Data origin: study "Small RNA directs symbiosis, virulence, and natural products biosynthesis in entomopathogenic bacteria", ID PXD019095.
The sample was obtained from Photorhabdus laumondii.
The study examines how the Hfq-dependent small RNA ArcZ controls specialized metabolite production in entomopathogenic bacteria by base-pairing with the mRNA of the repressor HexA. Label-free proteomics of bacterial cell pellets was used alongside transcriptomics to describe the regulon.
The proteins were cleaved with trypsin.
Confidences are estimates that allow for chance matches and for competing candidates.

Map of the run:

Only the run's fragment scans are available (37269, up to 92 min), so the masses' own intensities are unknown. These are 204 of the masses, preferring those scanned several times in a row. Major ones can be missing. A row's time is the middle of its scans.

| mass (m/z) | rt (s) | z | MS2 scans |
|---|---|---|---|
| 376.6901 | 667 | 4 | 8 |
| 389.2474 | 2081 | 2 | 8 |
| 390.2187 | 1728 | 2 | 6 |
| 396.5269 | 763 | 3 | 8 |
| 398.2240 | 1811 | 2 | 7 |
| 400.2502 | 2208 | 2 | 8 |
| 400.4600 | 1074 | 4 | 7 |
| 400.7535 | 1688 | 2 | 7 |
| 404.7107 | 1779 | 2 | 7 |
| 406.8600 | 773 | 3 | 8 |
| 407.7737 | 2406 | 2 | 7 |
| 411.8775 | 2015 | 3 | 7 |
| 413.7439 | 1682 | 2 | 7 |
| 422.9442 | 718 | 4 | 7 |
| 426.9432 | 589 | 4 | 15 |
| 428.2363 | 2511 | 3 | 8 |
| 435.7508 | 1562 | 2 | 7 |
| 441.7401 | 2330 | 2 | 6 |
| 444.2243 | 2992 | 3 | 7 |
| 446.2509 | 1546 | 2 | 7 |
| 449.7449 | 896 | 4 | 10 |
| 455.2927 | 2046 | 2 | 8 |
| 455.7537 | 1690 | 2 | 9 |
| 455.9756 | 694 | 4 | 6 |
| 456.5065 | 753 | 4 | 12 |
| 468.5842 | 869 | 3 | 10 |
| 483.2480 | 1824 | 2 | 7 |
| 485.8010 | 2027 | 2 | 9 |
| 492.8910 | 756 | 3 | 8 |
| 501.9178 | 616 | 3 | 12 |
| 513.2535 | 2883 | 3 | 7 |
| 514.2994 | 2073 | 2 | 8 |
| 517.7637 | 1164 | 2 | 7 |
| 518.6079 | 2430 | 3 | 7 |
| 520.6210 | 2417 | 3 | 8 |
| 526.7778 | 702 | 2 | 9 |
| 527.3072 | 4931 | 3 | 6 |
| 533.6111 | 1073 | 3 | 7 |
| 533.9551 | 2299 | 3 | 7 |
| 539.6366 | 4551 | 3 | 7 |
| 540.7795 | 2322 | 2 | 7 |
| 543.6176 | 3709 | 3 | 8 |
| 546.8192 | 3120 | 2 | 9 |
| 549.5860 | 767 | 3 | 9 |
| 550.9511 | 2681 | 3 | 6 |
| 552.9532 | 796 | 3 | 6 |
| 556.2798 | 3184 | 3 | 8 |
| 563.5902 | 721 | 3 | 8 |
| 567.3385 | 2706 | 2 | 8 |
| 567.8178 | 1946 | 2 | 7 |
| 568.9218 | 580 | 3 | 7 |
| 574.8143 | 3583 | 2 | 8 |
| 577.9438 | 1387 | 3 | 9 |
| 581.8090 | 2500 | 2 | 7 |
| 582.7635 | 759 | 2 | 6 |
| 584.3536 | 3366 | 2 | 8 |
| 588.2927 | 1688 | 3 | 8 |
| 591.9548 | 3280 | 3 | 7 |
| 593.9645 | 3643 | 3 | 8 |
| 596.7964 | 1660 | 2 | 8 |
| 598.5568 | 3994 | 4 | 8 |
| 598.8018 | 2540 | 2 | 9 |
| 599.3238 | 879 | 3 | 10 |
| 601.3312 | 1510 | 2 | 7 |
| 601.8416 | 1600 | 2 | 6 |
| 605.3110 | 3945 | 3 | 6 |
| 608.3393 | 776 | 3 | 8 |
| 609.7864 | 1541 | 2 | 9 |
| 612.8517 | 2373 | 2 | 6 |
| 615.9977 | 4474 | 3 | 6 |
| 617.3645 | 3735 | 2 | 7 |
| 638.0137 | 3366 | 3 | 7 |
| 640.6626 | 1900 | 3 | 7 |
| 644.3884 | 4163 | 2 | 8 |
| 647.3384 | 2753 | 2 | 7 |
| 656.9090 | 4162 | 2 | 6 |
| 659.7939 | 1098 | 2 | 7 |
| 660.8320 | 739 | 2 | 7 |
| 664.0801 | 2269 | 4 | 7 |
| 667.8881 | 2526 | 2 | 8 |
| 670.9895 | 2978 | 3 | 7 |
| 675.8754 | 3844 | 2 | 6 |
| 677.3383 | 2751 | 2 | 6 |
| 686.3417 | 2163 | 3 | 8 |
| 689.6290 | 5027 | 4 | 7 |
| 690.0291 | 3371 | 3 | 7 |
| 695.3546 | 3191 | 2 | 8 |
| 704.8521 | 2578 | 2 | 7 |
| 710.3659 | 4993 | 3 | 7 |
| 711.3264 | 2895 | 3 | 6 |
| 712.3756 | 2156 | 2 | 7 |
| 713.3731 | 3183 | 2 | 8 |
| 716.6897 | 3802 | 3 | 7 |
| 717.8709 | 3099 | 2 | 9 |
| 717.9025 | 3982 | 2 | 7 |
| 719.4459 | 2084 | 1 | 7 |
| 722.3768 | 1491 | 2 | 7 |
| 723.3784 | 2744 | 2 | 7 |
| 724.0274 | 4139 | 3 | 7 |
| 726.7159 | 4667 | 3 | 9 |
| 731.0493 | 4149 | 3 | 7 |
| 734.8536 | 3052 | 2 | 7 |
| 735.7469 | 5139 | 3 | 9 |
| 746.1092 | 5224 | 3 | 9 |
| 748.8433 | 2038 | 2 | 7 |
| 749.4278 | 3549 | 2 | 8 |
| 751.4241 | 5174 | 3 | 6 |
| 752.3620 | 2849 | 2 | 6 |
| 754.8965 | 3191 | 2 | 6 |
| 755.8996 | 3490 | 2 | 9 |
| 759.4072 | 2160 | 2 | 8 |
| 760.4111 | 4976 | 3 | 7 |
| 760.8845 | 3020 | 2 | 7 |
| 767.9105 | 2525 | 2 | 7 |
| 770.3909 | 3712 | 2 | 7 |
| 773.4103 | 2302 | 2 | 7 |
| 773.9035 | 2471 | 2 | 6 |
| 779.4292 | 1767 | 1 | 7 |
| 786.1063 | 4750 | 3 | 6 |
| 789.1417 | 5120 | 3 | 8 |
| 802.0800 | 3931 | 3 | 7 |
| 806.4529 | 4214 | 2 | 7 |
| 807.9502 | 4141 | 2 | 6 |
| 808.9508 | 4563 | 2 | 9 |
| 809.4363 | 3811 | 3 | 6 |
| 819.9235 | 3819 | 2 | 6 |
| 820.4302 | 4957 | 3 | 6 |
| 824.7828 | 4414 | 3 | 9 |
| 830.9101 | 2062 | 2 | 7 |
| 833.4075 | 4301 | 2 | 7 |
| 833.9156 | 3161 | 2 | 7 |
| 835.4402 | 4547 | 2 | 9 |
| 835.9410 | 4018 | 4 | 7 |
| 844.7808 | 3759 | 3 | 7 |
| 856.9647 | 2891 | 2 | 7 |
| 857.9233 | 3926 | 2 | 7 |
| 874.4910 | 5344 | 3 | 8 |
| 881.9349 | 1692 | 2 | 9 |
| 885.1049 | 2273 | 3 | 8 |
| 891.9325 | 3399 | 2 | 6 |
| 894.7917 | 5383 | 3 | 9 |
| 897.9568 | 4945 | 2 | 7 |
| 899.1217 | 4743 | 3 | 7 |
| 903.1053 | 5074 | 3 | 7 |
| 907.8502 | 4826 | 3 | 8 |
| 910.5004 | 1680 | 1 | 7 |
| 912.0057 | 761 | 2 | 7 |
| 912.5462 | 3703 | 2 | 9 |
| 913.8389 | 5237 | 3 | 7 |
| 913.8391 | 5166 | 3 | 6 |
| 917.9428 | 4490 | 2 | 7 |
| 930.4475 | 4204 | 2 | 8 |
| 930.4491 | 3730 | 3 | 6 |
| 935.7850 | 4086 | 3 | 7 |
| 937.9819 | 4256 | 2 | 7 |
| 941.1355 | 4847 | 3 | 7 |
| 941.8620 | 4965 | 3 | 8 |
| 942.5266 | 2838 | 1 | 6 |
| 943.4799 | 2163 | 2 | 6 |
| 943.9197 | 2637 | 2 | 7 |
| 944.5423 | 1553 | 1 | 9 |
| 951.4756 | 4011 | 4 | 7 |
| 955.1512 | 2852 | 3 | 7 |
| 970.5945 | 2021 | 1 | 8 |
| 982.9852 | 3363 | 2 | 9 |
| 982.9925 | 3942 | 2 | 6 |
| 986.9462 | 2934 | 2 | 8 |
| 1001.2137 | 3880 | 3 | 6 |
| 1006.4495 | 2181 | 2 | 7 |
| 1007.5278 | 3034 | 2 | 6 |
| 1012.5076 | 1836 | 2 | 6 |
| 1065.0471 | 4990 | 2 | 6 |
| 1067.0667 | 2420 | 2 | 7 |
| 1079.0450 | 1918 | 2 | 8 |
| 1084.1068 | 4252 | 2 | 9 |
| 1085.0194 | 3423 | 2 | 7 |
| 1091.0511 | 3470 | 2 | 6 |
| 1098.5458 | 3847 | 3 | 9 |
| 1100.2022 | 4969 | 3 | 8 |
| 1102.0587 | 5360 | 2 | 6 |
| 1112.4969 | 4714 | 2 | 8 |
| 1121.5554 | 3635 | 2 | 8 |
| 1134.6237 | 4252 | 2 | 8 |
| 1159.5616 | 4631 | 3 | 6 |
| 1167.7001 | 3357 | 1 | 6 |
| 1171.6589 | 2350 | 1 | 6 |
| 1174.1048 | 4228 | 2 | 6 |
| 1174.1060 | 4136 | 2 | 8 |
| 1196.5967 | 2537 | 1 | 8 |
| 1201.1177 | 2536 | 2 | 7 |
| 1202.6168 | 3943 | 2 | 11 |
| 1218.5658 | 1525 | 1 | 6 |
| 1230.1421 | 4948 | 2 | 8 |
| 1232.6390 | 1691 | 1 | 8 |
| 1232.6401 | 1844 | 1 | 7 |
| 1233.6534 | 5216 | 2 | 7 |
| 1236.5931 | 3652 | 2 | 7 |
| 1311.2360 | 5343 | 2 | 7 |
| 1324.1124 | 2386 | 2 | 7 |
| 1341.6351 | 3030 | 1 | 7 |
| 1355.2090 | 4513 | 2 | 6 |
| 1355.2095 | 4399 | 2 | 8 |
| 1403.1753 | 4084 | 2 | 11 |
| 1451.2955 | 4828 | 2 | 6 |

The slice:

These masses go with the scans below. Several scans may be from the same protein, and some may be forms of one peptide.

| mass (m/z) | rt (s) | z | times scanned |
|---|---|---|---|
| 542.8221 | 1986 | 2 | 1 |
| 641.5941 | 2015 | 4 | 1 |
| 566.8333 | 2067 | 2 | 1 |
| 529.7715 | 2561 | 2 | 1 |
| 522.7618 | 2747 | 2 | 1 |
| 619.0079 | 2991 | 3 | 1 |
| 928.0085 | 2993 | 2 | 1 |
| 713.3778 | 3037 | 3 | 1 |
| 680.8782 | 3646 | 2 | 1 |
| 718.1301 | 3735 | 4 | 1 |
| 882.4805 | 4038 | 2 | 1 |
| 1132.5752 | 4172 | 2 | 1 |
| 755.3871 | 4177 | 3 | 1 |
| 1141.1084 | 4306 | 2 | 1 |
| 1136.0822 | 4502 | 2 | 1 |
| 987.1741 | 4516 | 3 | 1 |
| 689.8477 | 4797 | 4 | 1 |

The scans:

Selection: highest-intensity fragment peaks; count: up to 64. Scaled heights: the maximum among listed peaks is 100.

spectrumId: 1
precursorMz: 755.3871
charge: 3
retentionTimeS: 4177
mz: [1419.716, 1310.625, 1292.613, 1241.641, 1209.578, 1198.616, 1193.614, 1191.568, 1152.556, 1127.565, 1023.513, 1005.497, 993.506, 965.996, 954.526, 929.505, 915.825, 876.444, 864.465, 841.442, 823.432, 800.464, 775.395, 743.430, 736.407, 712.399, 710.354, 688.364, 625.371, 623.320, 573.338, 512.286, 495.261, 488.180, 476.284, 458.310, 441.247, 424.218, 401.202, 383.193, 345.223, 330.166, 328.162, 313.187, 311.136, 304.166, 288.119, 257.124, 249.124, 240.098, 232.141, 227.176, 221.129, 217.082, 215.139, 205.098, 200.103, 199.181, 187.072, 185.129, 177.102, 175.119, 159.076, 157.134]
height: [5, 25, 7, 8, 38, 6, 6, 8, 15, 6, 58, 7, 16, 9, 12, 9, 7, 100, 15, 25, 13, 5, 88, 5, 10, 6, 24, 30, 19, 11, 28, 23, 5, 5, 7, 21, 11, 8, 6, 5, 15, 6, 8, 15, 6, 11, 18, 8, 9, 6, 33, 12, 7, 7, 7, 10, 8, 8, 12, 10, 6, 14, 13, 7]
Hits:
  LAQQALSEITGEFTSDDLLGR	confident, 99%
Source protein: tRNA modification GTPase MnmE (mnmE, Q7MAX1)
Identified fragments:
y8	876.444
y7	775.395
y9	1023.513
y11	1209.578
y2	232.141
y6	688.364
y5	573.338
y12	1310.625
b8	841.442
b5	512.286
y4	458.310
b6	625.371
int. TGE	288.119
b3	313.187
y3	345.223
y10	1152.556
y1	175.119
b8-H2O	823.432
int. TG	159.076
int. LL	227.176
b9	954.526
int. GE	187.072
b4	441.247
b2	185.129
int. FT	249.124
y11-H2O	1191.568
b12	1241.641
int. LL-CO	199.181
int. QQ	257.124
int. AQQ	328.162
b4-NH3	424.218
int. AQ	200.103
int. FT-CO	221.129
a2	157.134
y12-H2O	1292.613
int. IT	215.139
int. SE	217.082
y9-H2O	1005.497
int. LSE	330.166
b7	712.399
int. ALSE	401.202
b5-NH3	495.261

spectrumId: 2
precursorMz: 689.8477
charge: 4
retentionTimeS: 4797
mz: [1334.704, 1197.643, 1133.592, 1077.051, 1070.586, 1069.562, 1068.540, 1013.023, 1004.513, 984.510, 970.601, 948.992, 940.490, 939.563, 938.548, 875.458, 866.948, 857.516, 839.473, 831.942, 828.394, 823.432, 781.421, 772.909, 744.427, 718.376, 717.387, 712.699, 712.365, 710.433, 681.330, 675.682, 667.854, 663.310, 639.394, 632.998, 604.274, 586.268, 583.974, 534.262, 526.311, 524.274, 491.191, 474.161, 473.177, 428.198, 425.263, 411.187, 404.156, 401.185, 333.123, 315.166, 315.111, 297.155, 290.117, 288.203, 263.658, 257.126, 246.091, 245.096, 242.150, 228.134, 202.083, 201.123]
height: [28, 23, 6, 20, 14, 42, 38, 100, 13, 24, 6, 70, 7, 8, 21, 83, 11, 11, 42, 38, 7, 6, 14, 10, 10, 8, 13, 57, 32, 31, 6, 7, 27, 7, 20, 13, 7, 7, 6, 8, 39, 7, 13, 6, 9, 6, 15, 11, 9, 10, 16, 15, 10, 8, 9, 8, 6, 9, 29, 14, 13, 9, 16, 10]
Hits:
  SAMNSLQGAFSTQVHQMVEALTHLR	confident, 99%
Source protein: tRNA modification GTPase MnmE (mnmE, Q7MAX1)
Identified fragments:
y18++	1013.023
y15++	875.458
y16++	948.992
y7	839.473
y4	526.311
y14++	831.942
y19-NH3++	1068.540
y6	710.433
int. MN	246.091
y11	1334.704
y11++	667.854
y17++	984.510
y10	1197.643
y8	938.548
y5	639.394
y19++	1077.051
int. NS	202.083
int. MNS	333.123
y3	425.263
int. NSL	315.166
y13++	781.421
y12++	717.387
y16+++	632.998
int. LQ	242.150
y18-NH3++	1004.513
b5	491.191
y15-NH3++	866.948
int. SL	201.123
int. MNS-H2O	315.111
y13-NH3++	772.909
b4	404.156
b3	290.117
int. QGA	257.126
int. QV	228.134
b5-H2O	473.177
y8 M+1	939.563
int. NSL-H2O	297.155
y19+++	718.376
y2	288.203
b6-H2O	586.268
y18+++	675.682
b6	604.274
y20++	1133.592
y14-NH3++	823.432
y4++	263.658
b5-NH3	474.161
y15+++	583.974

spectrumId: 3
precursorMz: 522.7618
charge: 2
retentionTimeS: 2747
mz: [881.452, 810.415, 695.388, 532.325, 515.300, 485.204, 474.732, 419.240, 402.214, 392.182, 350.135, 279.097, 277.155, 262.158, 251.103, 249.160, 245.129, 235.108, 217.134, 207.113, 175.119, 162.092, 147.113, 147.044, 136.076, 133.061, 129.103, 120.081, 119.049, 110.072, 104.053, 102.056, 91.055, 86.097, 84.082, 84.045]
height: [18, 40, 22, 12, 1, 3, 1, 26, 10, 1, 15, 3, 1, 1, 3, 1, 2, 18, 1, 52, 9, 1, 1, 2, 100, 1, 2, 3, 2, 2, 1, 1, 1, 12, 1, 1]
Hits:
  YADYLPFR	confident, 99%
Source protein: tRNA modification GTPase MnmE (mnmE, Q7MAX1)
Identified fragments:
imm. Y	136.076
a2	207.113
y6	810.415
y3	419.240
y5	695.388
b2	235.108
y7	881.452
b3	350.135
y4	532.325
imm. L/I	86.097
y3-NH3	402.214
y1	175.119
int. DY-CO	251.103
imm. F	120.081
int. DY	279.097
int. PF	245.129
int. YL-CO	249.160
int. DYL	392.182
int. YL	277.155
y4-NH3	515.300
int. PF-CO	217.134

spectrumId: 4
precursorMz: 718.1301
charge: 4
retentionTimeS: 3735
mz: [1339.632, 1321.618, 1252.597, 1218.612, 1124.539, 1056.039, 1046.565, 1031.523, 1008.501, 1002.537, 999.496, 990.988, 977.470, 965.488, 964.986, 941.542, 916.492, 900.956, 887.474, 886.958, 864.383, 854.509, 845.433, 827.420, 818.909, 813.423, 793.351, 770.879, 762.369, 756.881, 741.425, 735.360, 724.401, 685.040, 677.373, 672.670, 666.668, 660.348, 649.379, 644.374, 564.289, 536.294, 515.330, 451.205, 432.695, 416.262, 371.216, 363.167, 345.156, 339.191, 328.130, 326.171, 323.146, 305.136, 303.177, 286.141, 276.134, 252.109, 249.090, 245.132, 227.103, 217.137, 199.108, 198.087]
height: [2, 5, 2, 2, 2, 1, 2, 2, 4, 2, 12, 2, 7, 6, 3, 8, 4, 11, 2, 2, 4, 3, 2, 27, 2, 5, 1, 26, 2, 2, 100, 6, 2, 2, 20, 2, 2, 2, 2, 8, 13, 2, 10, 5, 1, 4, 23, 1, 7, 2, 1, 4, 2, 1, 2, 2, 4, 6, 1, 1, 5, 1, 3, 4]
Hits:
  HNAQLLPIDSEHNAIFQSLPEVIQR	confident, 99%
Source protein: 1-deoxy-D-xylulose 5-phosphate reductoisomerase (dxr, Q7N8P3)
Identified fragments:
y6	741.425
b15++	827.420
b14++	770.879
y6++	371.216
b6	677.373
b5	564.289
b18-H2O++	999.496
b16++	900.956
y4	515.330
y8	941.542
y5	644.374
int. FQS-H2O	345.156
b13++	735.360
b2	252.109
b17++ M+1	965.488
b4	451.205
int. PE	227.103
b18++	1008.501
int. PID	326.171
y3	416.262
int. FQ	276.134
b17++	964.986
y7	854.509
int. PE-CO	199.108
y6-NH3	724.401
b14-NH3++	762.369
b15-NH3++	818.909
b3	323.146
a6	649.379
b6-NH3	660.348
b9	1002.537
y2	303.177
b6++	339.191
b18+++	672.670
b11	1218.612
a5	536.294
b19-H2O++	1056.039
int. FQS	363.167
b3-H2O	305.136

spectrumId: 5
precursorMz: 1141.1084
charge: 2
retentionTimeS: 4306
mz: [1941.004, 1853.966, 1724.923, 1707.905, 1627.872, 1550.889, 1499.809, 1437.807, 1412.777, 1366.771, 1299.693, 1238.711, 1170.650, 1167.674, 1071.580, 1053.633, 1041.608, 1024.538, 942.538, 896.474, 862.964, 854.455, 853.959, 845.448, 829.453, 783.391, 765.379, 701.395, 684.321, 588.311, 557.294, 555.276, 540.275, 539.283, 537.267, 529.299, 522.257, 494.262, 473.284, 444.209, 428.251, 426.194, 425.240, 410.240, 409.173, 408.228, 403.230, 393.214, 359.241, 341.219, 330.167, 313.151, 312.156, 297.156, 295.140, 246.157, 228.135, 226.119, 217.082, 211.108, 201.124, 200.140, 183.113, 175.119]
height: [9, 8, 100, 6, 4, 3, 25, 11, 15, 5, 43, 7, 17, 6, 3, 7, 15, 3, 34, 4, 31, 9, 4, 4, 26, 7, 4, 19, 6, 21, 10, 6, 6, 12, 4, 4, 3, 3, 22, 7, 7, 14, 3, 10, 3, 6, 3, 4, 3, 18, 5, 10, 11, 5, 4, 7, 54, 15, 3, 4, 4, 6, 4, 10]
Hits:
  LNLSEPQSIEEVLQIDNLAR	confident, 99%
Source protein: 1-deoxy-D-xylulose 5-phosphate reductoisomerase (dxr, Q7N8P3)
Identified fragments:
y15	1724.923
b2	228.135
y11	1299.693
y8	942.538
y15++	862.964
y7	829.453
y13	1499.809
y4	473.284
y5	588.311
y6	701.395
b3	341.219
y10	1170.650
int. PQ	226.119
y9	1041.608
y12	1412.777
b5-H2O	539.283
int. LSE-H2O	312.156
int. PQS	313.151
y1	175.119
b5	557.294
b4-H2O	410.240
y17	1941.004
y15-NH3++	854.455
y16	1853.966
y2	246.157
int. NLSE	444.209
b4	428.251
int. PQSIE	555.276
int. PQSIEE	684.321
y15-NH3	1707.905
a2	200.140
int. LSE	330.167
y14	1627.872
int. LS-H2O	183.113
int. PQS-H2O	295.140
y15-H2O++	853.959
b7-NH3	765.379
b2-NH3	211.108
int. LS	201.124
a5	529.299
int. SE	217.082
y3	359.241
Probably co-isolated: VVVTSDMIAQANPDVILIIDR (2+), giving y3 403.230, b8 845.448, y9 1053.633, y10 1167.674, y11 1238.711, y12 1366.771, y13 1437.807, y14 1550.889

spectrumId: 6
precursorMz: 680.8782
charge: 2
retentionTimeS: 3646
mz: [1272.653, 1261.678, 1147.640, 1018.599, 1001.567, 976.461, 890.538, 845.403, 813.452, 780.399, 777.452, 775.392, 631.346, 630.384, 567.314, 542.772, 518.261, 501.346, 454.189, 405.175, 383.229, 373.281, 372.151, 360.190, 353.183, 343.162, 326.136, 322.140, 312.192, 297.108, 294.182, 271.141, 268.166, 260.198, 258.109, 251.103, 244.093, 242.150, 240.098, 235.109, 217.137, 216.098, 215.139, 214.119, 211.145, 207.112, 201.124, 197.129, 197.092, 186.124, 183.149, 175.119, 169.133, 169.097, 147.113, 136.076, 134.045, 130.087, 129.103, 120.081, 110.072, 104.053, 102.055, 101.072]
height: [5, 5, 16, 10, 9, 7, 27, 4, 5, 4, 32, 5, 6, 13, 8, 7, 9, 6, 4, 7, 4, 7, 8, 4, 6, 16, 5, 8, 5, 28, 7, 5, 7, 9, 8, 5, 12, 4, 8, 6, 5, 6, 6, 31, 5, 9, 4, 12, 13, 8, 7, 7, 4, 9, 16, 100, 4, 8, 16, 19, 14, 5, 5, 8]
Hits:
  VNEQLFEQLLK	confident, 99%
Source protein: DUF484 family protein (GPY51_09830, A0A6L9JR65)
Identified fragments:
y6	777.452
b2	214.119
y7	890.538
imm. F	120.081
y1	147.113
b3	343.162
y9	1147.640
y1-H2O	129.103
b2-NH3	197.092
y5	630.384
y8	1018.599
y8-NH3	1001.567
y2	260.198
int. EQLF	518.261
y1-NH3	130.087
int. NEQ	372.151
imm. Q	101.072
a2	186.124
int. FEQ	405.175
y3	373.281
y4	501.346
y10++	631.346
b3-NH3	326.136
imm. E	102.055
y10	1261.678

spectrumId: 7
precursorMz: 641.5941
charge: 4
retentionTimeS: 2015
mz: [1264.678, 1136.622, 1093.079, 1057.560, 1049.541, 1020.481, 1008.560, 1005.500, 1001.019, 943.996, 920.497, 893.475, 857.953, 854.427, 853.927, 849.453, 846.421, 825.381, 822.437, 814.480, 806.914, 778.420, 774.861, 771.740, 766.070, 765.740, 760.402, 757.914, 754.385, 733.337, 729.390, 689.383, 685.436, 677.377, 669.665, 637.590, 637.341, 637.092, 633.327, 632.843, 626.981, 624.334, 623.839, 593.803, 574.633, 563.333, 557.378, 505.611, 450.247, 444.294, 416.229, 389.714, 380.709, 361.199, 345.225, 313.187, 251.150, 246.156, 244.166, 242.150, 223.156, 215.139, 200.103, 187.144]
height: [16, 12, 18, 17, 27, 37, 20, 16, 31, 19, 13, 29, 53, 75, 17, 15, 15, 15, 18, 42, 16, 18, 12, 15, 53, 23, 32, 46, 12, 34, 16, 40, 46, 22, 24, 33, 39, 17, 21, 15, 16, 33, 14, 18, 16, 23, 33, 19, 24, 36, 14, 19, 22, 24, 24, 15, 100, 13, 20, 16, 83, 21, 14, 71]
Hits:
  HLQALNTAAEHLQQGHEQLVVAR	confident, 99%
Source protein: tRNA modification GTPase MnmE (mnmE, Q7MAX1)
Identified fragments:
b2	251.150
a2	223.156
y15++	857.953
y13++	757.914
y6	685.436
y7	814.480
y12++	689.383
parent-NH3++++	637.341
y4	444.294
y11-NH3++	624.334
y5	557.378
parent-NH3++++ M+1	637.590
y18++	1001.019
y16++	893.475
b10	1049.541
y3	345.225
b4	450.247
b18+++	669.665
b3-H2O	361.199
b5	563.333
b6	677.377
b7-H2O++	380.709
y9	1008.560
b7++	389.714
y13+++	505.611
y17++	943.996
y20++	1093.079
b7	778.420
b11++	593.803
y14++	822.437
y19++	1057.560
parent-H2O++++	637.092
y11	1264.678
int. LQ	242.150
b15++	806.914
b17+++	626.981
b8	849.453
int. LQA	313.187
y21+++	771.740
y11++	632.843
int. QA	200.103
b8-H2O++	416.229
y11-H2O++	623.839
y2	246.156
b9	920.497
y10	1136.622

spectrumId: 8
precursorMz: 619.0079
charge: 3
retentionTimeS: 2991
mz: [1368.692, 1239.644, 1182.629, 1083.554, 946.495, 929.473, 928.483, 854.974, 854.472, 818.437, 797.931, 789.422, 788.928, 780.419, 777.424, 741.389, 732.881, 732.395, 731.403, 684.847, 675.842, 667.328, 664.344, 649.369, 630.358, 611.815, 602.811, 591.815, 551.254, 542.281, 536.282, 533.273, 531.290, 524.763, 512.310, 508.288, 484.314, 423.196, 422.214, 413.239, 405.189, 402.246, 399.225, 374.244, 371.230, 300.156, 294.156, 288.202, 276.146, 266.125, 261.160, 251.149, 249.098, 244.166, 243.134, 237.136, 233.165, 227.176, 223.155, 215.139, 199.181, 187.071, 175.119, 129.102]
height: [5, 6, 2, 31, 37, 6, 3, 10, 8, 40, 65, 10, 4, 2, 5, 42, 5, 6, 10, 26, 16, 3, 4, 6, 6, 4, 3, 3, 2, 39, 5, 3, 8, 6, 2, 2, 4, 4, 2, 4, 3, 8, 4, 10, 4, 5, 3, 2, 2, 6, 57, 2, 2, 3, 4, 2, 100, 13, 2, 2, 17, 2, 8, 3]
Hits:
  FLLLEGVHQSTVENLR	confident, 99%
Source protein: D-3-phosphoglycerate dehydrogenase (serA, A0A6L9JLX6)
Identified fragments:
a2	233.165
y14++	797.931
b2	261.160
y13++	741.389
y7	818.437
y9++	542.281
y8	946.495
y9	1083.554
y12++	684.847
int. LL-CO	199.181
y12-H2O++	675.842
int. LL	227.176
y14-NH3++	789.422
b3	374.244
y15++ M+1	854.974
y6	731.403
y15++	854.472
y3	402.246
y4	531.290
y1	175.119
int. HQ	266.125
y6 M+1	732.395
y11	1239.644
y5	630.358
y8-NH3	929.473
int. LEG	300.156
y13-NH3++	732.881
y12	1368.692
int. LLEG	413.239
y14-H2O++	788.928
int. LEGV	399.225
int. EGVH	423.196
y11-NH3++	611.815
int. LE	243.134
int. GVH	294.156
y8-H2O	928.483
y10++	591.815
y9-H2O++	533.273
int. GVHQ	422.214
int. EG	187.071
y2	288.202
int. LE-CO	215.139
int. VH	237.136
y10	1182.629

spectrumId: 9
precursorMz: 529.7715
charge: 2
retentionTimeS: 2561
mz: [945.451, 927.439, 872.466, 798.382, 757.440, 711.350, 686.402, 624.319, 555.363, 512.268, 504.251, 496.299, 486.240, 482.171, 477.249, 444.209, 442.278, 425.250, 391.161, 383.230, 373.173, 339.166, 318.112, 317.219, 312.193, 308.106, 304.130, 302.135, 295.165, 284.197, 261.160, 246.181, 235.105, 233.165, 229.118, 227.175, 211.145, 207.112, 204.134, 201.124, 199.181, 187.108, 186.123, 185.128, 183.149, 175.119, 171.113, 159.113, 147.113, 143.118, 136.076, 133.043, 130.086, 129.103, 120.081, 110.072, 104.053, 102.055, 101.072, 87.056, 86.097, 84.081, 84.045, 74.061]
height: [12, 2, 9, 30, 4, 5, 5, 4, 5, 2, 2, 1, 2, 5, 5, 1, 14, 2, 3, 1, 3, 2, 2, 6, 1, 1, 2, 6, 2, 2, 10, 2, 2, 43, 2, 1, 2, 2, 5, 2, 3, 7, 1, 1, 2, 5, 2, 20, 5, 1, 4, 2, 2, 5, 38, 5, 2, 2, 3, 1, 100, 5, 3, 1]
Hits:
  IFSSFC[Carbamidomethyl]IGK	confident, 99%
Source protein: tRNA modification GTPase MnmE (mnmE, Q7MAX1)
Identified fragments:
imm. L/I	86.097
a2	233.165
imm. F	120.081
y7	798.382
y8	945.451
b2	261.160
y2-NH3	187.108
y3	317.219
y6	711.350
y2	204.134
imm. K-NH3	84.081
y1-H2O	129.103
y4	477.249
int. SSFC[Carbamidomethyl]	482.171
y1	147.113
y5	624.319
y8-H2O	927.439
imm. C(cam)	133.043
int. FS	235.105
int. IG	171.113
y1-NH3	130.086
int. FS-CO	207.112
int. IG-CO	143.118
y2-H2O	186.123
int. FC[Carbamidomethyl]	308.106

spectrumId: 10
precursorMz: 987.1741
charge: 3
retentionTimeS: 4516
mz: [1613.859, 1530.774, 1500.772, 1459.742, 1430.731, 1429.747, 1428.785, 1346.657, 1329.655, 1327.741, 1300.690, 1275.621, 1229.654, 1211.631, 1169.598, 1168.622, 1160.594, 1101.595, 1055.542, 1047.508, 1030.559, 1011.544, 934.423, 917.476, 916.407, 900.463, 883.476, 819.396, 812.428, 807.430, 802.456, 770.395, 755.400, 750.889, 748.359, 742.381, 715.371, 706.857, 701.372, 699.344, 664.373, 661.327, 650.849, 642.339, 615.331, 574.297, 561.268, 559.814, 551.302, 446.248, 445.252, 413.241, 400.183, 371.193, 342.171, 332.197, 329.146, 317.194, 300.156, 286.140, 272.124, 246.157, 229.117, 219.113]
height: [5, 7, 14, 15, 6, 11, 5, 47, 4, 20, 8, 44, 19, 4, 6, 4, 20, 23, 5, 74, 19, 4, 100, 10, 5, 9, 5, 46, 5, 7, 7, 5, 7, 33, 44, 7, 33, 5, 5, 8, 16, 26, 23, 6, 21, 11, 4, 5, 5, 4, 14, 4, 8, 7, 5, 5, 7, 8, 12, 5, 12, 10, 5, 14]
Hits:
  AFLNDKLDLAQAEAIADLIDASSEQAAR	confident, 99%
Source protein: tRNA modification GTPase MnmE (mnmE, Q7MAX1)
Identified fragments:
y9	934.423
y10	1047.508
y13	1346.657
y8	819.396
y7	748.359
y12	1275.621
b13++	715.371
b14++	750.889
y6	661.327
b10	1101.595
b12++	650.849
b11++	615.331
y11	1160.594
b11	1229.654
b9	1030.559
y14	1459.742
b2	219.113
y4	445.252
b14	1500.772
int. DLA	300.156
int. AEA	272.124
b13	1429.747
y5	574.297
y2	246.157
b8	917.476
b17++	900.463
y3	317.194
b12	1300.690
int. AQAE	400.183
y15	1530.774
b14-NH3++	742.381
int. QAE	329.146
b15++	807.430
int. AIAD	371.193
b13 M+1	1430.731
b12-NH3++	642.339
b3	332.197
b15	1613.859
b10++	551.302
b13-NH3++	706.857
int. LD	229.117
y9-H2O	916.407
int. LDLA	413.241
y4 M+1	446.248
b5	561.268

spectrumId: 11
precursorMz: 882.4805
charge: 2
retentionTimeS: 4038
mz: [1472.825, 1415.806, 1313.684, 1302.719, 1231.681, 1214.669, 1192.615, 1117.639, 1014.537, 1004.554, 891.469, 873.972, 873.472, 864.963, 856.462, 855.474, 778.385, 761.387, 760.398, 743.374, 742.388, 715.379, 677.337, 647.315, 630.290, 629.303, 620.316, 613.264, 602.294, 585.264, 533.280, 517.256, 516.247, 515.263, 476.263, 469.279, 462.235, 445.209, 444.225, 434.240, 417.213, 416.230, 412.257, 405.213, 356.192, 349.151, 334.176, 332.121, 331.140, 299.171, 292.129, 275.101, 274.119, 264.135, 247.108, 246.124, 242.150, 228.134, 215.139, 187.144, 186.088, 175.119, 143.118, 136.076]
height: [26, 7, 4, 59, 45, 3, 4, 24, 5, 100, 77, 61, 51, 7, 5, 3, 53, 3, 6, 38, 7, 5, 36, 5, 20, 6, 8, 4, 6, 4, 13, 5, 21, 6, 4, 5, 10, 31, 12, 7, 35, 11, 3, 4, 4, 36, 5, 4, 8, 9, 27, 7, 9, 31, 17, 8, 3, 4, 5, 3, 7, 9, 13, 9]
Hits:
  QYGIANIILTGSGGPFR	probable, 95%
Source protein: 1-deoxy-D-xylulose 5-phosphate reductoisomerase (dxr, Q7N8P3)
Identified fragments:
y10	1004.554
y9	891.469
y13	1302.719
y8	778.385
b7-NH3	743.374
y7	677.337
b3	349.151
b4-NH3	445.209
a2	264.135
b2	292.129
y15	1472.825
y11	1117.639
b5-NH3	516.247
b6-NH3	630.290
b4-H2O	444.225
b4	462.235
b2-H2O	274.119
imm. Y	136.076
y1	175.119
int. IAN	299.171
b3-H2O	331.140
y6	620.316
b2-NH3	275.101
a4	434.240
y14	1415.806
b7-H2O	742.388
int. AN	186.088
b7	760.398
b5-H2O	515.263
b6-H2O	629.303
b8-NH3	856.462
b6	647.315
b5-NH3 M+1	517.256
int. LT	215.139
int. YGI	334.176
b3-NH3	332.121
y4	476.263
int. GIAN	356.192
int. YGIA	405.213
int. NI	228.134
int. LT-CO	187.144
int. GIA	242.150
b8-H2O	855.474
int. IANI	412.257

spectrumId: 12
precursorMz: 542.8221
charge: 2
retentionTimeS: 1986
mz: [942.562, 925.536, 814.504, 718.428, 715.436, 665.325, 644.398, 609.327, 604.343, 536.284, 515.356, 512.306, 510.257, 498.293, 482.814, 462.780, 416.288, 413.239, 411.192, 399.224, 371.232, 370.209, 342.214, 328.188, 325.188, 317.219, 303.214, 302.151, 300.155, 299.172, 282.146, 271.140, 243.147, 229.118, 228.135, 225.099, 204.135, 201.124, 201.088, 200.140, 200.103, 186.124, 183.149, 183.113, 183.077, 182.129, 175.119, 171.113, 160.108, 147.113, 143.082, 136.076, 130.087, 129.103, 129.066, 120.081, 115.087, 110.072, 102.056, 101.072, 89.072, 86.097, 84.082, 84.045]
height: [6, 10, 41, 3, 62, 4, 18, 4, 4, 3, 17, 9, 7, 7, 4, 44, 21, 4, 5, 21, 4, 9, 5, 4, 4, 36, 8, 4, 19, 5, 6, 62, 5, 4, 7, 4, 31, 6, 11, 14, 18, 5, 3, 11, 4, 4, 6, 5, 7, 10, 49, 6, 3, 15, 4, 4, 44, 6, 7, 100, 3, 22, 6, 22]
Hits:
  AAQVAEVVLGK	confident, 99%
Source protein: tRNA modification GTPase MnmE (mnmE, Q7MAX1)
Identified fragments:
imm. Q	101.072
b3	271.140
y7	715.436
b2	143.082
y9-H2O++	462.780
a2	115.087
y8	814.504
y3	317.219
y2	204.135
imm. L/I	86.097
imm. E-H2O	84.045
int. VAEV	399.224
y4	416.288
int. VAE	300.155
int. AQ	200.103
y6	644.398
y5	515.356
y1-H2O	129.103
int. QV-CO	200.140
int. AE	201.088
y9-NH3	925.536
y1	147.113
b4	370.209
int. QV	228.135
imm. E	102.056
imm. K-NH3	84.082
y9	942.562
int. EV-CO	201.124
int. VAE-H2O	282.146
a3	243.147
y2-H2O	186.124
a4	342.214
int. VA	171.113
int. AQV	299.172
int. EV	229.118
int. EVV	328.188
int. AE-H2O	183.077
y1-NH3	130.087

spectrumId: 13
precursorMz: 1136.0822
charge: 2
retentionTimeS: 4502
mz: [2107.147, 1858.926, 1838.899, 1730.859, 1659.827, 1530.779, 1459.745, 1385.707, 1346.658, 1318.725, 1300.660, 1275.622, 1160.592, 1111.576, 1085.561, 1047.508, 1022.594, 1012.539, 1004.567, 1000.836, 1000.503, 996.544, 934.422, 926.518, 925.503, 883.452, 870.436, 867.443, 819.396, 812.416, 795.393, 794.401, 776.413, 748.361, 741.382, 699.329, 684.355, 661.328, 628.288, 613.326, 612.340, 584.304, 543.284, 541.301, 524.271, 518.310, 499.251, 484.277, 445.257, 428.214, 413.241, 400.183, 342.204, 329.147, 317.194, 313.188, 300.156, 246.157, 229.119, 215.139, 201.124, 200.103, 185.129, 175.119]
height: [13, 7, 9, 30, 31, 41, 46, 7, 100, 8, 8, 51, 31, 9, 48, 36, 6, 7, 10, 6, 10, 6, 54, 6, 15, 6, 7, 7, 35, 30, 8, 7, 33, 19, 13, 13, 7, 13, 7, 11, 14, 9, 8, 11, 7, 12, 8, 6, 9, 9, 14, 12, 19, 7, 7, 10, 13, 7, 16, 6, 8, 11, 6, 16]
Relative to scan 10, this peptide measures about 688.35 Da lighter. Shared peaks include scan 10's y8, y9, y10, y11, y12, y13, y14 and y15. Shifted by that mass: that scan's b8 to 229.119 (b2 here), b9 to 342.204 (b3 here), b10 to 413.241 (b4 here), b11 to 541.301 (b5 here), b12 to 612.340 (b6 here).
Hits:
  LDLAQAEAIADLIDASSEQAAR	confident, 99%
Source protein: tRNA modification GTPase MnmE (mnmE, Q7MAX1)
Identified fragments:
y13	1346.658
y9	934.422
y12	1275.622
y14	1459.745
y15	1530.779
y10	1047.508
y8	819.396
y16	1659.827
y11	1160.592
y17	1730.859
b8	812.416
y7	748.361
b3	342.204
b2	229.119
y1	175.119
b9	925.503
b4	413.241
b6	612.340
b7	741.382
y6	661.328
int. DLA	300.156
int. AQAE	400.183
b5	541.301
int. AQ	200.103
int. LAQ	313.188
y4	445.257
b11	1111.576
int. DLAQ	428.214
b8-NH3	795.393
a2	201.124
b5-NH3	524.271
y18	1858.926
int. QAE	329.147
b8-H2O	794.401
y3	317.194
y2	246.157
b9 M+1	926.518
int. LA	185.129
b10	996.544

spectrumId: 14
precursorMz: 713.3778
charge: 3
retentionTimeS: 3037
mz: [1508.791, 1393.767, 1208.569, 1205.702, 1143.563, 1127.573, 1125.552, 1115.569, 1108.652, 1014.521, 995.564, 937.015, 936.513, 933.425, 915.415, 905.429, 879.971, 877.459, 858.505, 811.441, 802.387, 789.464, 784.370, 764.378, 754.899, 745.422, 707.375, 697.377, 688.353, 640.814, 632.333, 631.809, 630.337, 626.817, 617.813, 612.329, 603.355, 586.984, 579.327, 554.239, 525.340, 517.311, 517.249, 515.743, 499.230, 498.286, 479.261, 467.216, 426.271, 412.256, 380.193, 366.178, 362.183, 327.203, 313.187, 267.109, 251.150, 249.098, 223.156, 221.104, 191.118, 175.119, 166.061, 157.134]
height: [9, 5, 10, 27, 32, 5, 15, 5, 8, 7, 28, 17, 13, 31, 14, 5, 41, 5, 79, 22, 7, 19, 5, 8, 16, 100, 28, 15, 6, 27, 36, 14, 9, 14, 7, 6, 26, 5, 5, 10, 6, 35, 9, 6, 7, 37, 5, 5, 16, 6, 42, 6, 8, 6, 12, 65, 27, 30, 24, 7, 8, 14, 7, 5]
Hits:
  EHIHIDGMPLHIIDTAGLR	confident, 99%
Source protein: tRNA modification GTPase MnmE (mnmE, Q7MAX1)
Identified fragments:
y7	745.422
y8	858.505
b2	267.109
b3	380.193
y16++	879.971
y9++	498.286
y6	632.333
y5	517.311
b10	1143.563
b8	933.425
b2-H2O	249.098
parent-H2O+++	707.375
y9	995.564
b11++	640.814
int. HI	251.150
y11	1205.702
y11++	603.355
int. HI-CO	223.156
y17++ M+1	937.015
y14++	754.899
b10-H2O	1125.552
b8-H2O	915.415
b11-H2O++	631.809
y1	175.119
y17++	936.513
b4	517.249
y14	1508.791
b5	630.337
y10	1108.652
b3-H2O	362.183
b7	802.387
b12-H2O++	688.353
b9++	515.743
b5-H2O	612.329
int. HID	366.178
int. IHID	479.261
b7-H2O	784.370
a8	905.429
b8++	467.216
y13	1393.767
a10	1115.569
y16+++	586.984

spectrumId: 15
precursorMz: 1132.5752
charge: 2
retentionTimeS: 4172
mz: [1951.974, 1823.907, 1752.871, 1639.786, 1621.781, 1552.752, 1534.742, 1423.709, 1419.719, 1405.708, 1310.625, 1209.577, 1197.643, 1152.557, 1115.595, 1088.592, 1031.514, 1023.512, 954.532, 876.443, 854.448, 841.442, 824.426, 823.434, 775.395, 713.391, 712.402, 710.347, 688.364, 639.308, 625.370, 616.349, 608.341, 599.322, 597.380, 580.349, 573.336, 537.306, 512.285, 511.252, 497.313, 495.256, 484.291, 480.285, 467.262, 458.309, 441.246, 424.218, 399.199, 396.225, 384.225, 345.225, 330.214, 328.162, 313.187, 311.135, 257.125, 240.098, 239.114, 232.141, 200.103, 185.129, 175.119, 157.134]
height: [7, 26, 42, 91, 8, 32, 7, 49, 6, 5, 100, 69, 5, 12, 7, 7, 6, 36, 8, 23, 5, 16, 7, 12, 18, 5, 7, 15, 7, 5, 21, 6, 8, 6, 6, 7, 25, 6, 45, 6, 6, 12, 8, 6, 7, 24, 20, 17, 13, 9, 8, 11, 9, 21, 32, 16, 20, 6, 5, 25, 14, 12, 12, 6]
The same neutral mass as scan 1, at another charge and at about the same time. Recurring here: scan 1's y5, y6, y7, y8, y9, y10, y11 and y12.
Hits:
  LAQQALSEITGEFTSDDLLGR	confident, 99%
Source protein: tRNA modification GTPase MnmE (mnmE, Q7MAX1)
Identified fragments:
y12	1310.625
y15	1639.786
y11	1209.577
y13	1423.709
b5	512.285
y16	1752.871
y9	1023.512
y14	1552.752
b3	313.187
y17	1823.907
y5	573.336
y2	232.141
y4	458.309
y8	876.443
b6	625.370
int. AQQ	328.162
int. QQ	257.125
b4	441.246
y7	775.395
b4-NH3	424.218
b8	841.442
int. AQ	200.103
int. AQQA	399.199
b2	185.129
b5-NH3	495.256
y10	1152.557
y1	175.119
b8-H2O	823.434
y3	345.225
b9	954.532
a5	484.291
y15-H2O	1621.781
b6-NH3	608.341
y6	688.364
b8-H2O M+1	824.426
b7	712.402
y18	1951.974
y14-H2O	1534.742
y19-H2O++	1031.514
a6	597.380
a2	157.134
y13-H2O	1405.708

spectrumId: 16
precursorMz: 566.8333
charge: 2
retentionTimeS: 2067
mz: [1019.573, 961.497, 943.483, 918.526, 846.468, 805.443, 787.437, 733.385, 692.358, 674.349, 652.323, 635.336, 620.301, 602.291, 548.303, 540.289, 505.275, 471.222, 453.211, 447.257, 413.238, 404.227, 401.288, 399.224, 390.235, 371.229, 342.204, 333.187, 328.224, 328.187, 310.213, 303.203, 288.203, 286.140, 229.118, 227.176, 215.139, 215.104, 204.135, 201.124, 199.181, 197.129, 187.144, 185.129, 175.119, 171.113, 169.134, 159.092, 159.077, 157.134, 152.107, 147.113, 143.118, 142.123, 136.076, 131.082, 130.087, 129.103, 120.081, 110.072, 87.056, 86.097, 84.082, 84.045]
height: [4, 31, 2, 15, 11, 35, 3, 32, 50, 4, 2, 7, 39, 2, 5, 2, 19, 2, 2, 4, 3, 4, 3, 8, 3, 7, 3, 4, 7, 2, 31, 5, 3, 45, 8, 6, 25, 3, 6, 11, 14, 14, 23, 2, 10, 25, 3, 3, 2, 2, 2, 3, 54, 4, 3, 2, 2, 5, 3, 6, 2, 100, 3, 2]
Hits:
  LTILGSTGSVGK	confident, 99%
Source protein: 1-deoxy-D-xylulose 5-phosphate reductoisomerase (dxr, Q7N8P3)
Identified fragments:
imm. L/I	86.097
y8	692.358
y9	805.443
b3-H2O	310.213
b2	215.139
a2	187.144
y10	918.526
b2-H2O	197.129
int. IL-CO	199.181
int. ILGS	371.229
y7	635.336
b3	328.224
y2	204.135
int. IL	227.176
y1-H2O	129.103
y3	303.203
y6	548.303
y11	1019.573
y5	447.257
y8-H2O	674.349
y1	147.113
y4	390.235
y9-H2O	787.437
imm. K-NH3	84.082
int. TG	159.077
y1-NH3	130.087
int. TG-CO	131.082
Probably co-isolated: AVDLLDTASAR (2+), giving b2 171.113, y1 175.119, b3 286.140, y3 333.187, b4 399.224, y4 404.227, y5 505.275, y6 620.301, y7 733.385, y8 846.468, y9 961.497

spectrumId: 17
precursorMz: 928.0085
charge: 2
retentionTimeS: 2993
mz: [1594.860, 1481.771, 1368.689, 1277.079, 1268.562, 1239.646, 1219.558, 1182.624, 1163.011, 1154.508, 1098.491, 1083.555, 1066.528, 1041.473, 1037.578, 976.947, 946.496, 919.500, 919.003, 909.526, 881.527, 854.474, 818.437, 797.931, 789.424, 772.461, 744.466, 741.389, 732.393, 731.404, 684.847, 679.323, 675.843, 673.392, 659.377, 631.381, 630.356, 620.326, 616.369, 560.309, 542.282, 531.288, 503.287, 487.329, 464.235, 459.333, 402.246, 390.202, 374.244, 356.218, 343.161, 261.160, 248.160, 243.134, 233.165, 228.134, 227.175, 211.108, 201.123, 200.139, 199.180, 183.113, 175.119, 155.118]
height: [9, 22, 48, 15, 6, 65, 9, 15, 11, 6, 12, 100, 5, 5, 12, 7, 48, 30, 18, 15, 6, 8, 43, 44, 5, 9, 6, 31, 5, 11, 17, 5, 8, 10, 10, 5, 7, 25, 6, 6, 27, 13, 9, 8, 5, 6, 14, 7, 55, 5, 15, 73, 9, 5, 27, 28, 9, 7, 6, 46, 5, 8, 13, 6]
Same neutral mass as scan 8, in a different charge state and at about the same time. Recurring here: scan 8's y9++, y10, y11, y12, y12++, y13++, y14++ and y15++.
Hits:
  FLLLEGVHQSTVENLR	confident, 99%
Source protein: D-3-phosphoglycerate dehydrogenase (serA, A0A6L9JLX6)
Identified fragments:
y9	1083.555
b2	261.160
y11	1239.646
b3	374.244
y12	1368.689
y8	946.496
int. NL-CO	200.139
y14++	797.931
y7	818.437
y13++	741.389
parent-NH3++	919.500
int. NL	228.134
y9++	542.282
a2	233.165
y11++	620.326
y13	1481.771
parent-H2O++	919.003
y12++	684.847
int. VEN	343.161
y10	1182.624
b8	909.526
y3	402.246
y1	175.119
y4	531.288
b9	1037.578
y6	731.404
b6	673.392
b7	772.461
int. LL	227.175
y14	1594.860
int. TV-H2O	183.113
b4	487.329
y15++	854.474
y12-H2O++	675.843
y5	630.356
a8	881.527
b5	616.369
a7	744.466
int. TV	201.123
a4	459.333
int. LL-CO	199.180
y14-NH3++	789.424
int. LE	243.134
y9-NH3	1066.528
int. LLE	356.218

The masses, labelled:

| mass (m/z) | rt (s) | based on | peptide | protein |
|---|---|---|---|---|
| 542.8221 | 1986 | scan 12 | AAQVAEVVLGK | mnmE |
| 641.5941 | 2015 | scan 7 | HLQALNTAAEHLQQGHEQLVVAR | mnmE |
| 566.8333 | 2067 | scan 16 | LTILGSTGSVGK | dxr |
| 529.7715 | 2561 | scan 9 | IFSSFC[Carbamidomethyl]IGK | mnmE |
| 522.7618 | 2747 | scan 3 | YADYLPFR | mnmE |
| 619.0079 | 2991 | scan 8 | FLLLEGVHQSTVENLR | serA |
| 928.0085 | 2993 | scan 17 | FLLLEGVHQSTVENLR | serA |
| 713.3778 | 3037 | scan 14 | EHIHIDGMPLHIIDTAGLR | mnmE |
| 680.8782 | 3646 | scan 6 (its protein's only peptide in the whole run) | VNEQLFEQLLK | DUF484 family protein (A0A6L9JR65) (rests on one peptide) |
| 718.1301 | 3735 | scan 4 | HNAQLLPIDSEHNAIFQSLPEVIQR | dxr |
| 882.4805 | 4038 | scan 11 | QYGIANIILTGSGGPFR | dxr |
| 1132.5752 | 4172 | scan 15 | LAQQALSEITGEFTSDDLLGR | mnmE |
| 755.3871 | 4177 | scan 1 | LAQQALSEITGEFTSDDLLGR | mnmE |
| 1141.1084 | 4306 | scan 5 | LNLSEPQSIEEVLQIDNLAR | dxr |
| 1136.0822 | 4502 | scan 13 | LDLAQAEAIADLIDASSEQAAR | mnmE |
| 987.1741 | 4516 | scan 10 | AFLNDKLDLAQAEAIADLIDASSEQAAR | mnmE |
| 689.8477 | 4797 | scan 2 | SAMNSLQGAFSTQVHQMVEALTHLR | mnmE |

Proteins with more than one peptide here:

- Scans 1, 2, 3, 7, 9, 10, 12, 13, 14 and 15: 9 peptides of tRNA modification GTPase MnmE (mnmE, Q7MAX1). These scans cover residues 29-39, 45-52, 115-167, 257-275, 392-414 and 425-454 of its 454 residues.
- Scans 4, 5, 11 and 16: 4 peptides of 1-deoxy-D-xylulose 5-phosphate reductoisomerase (dxr, Q7N8P3). These scans cover residues 4-15, 142-166, 175-191 and 367-386 of its 398 residues.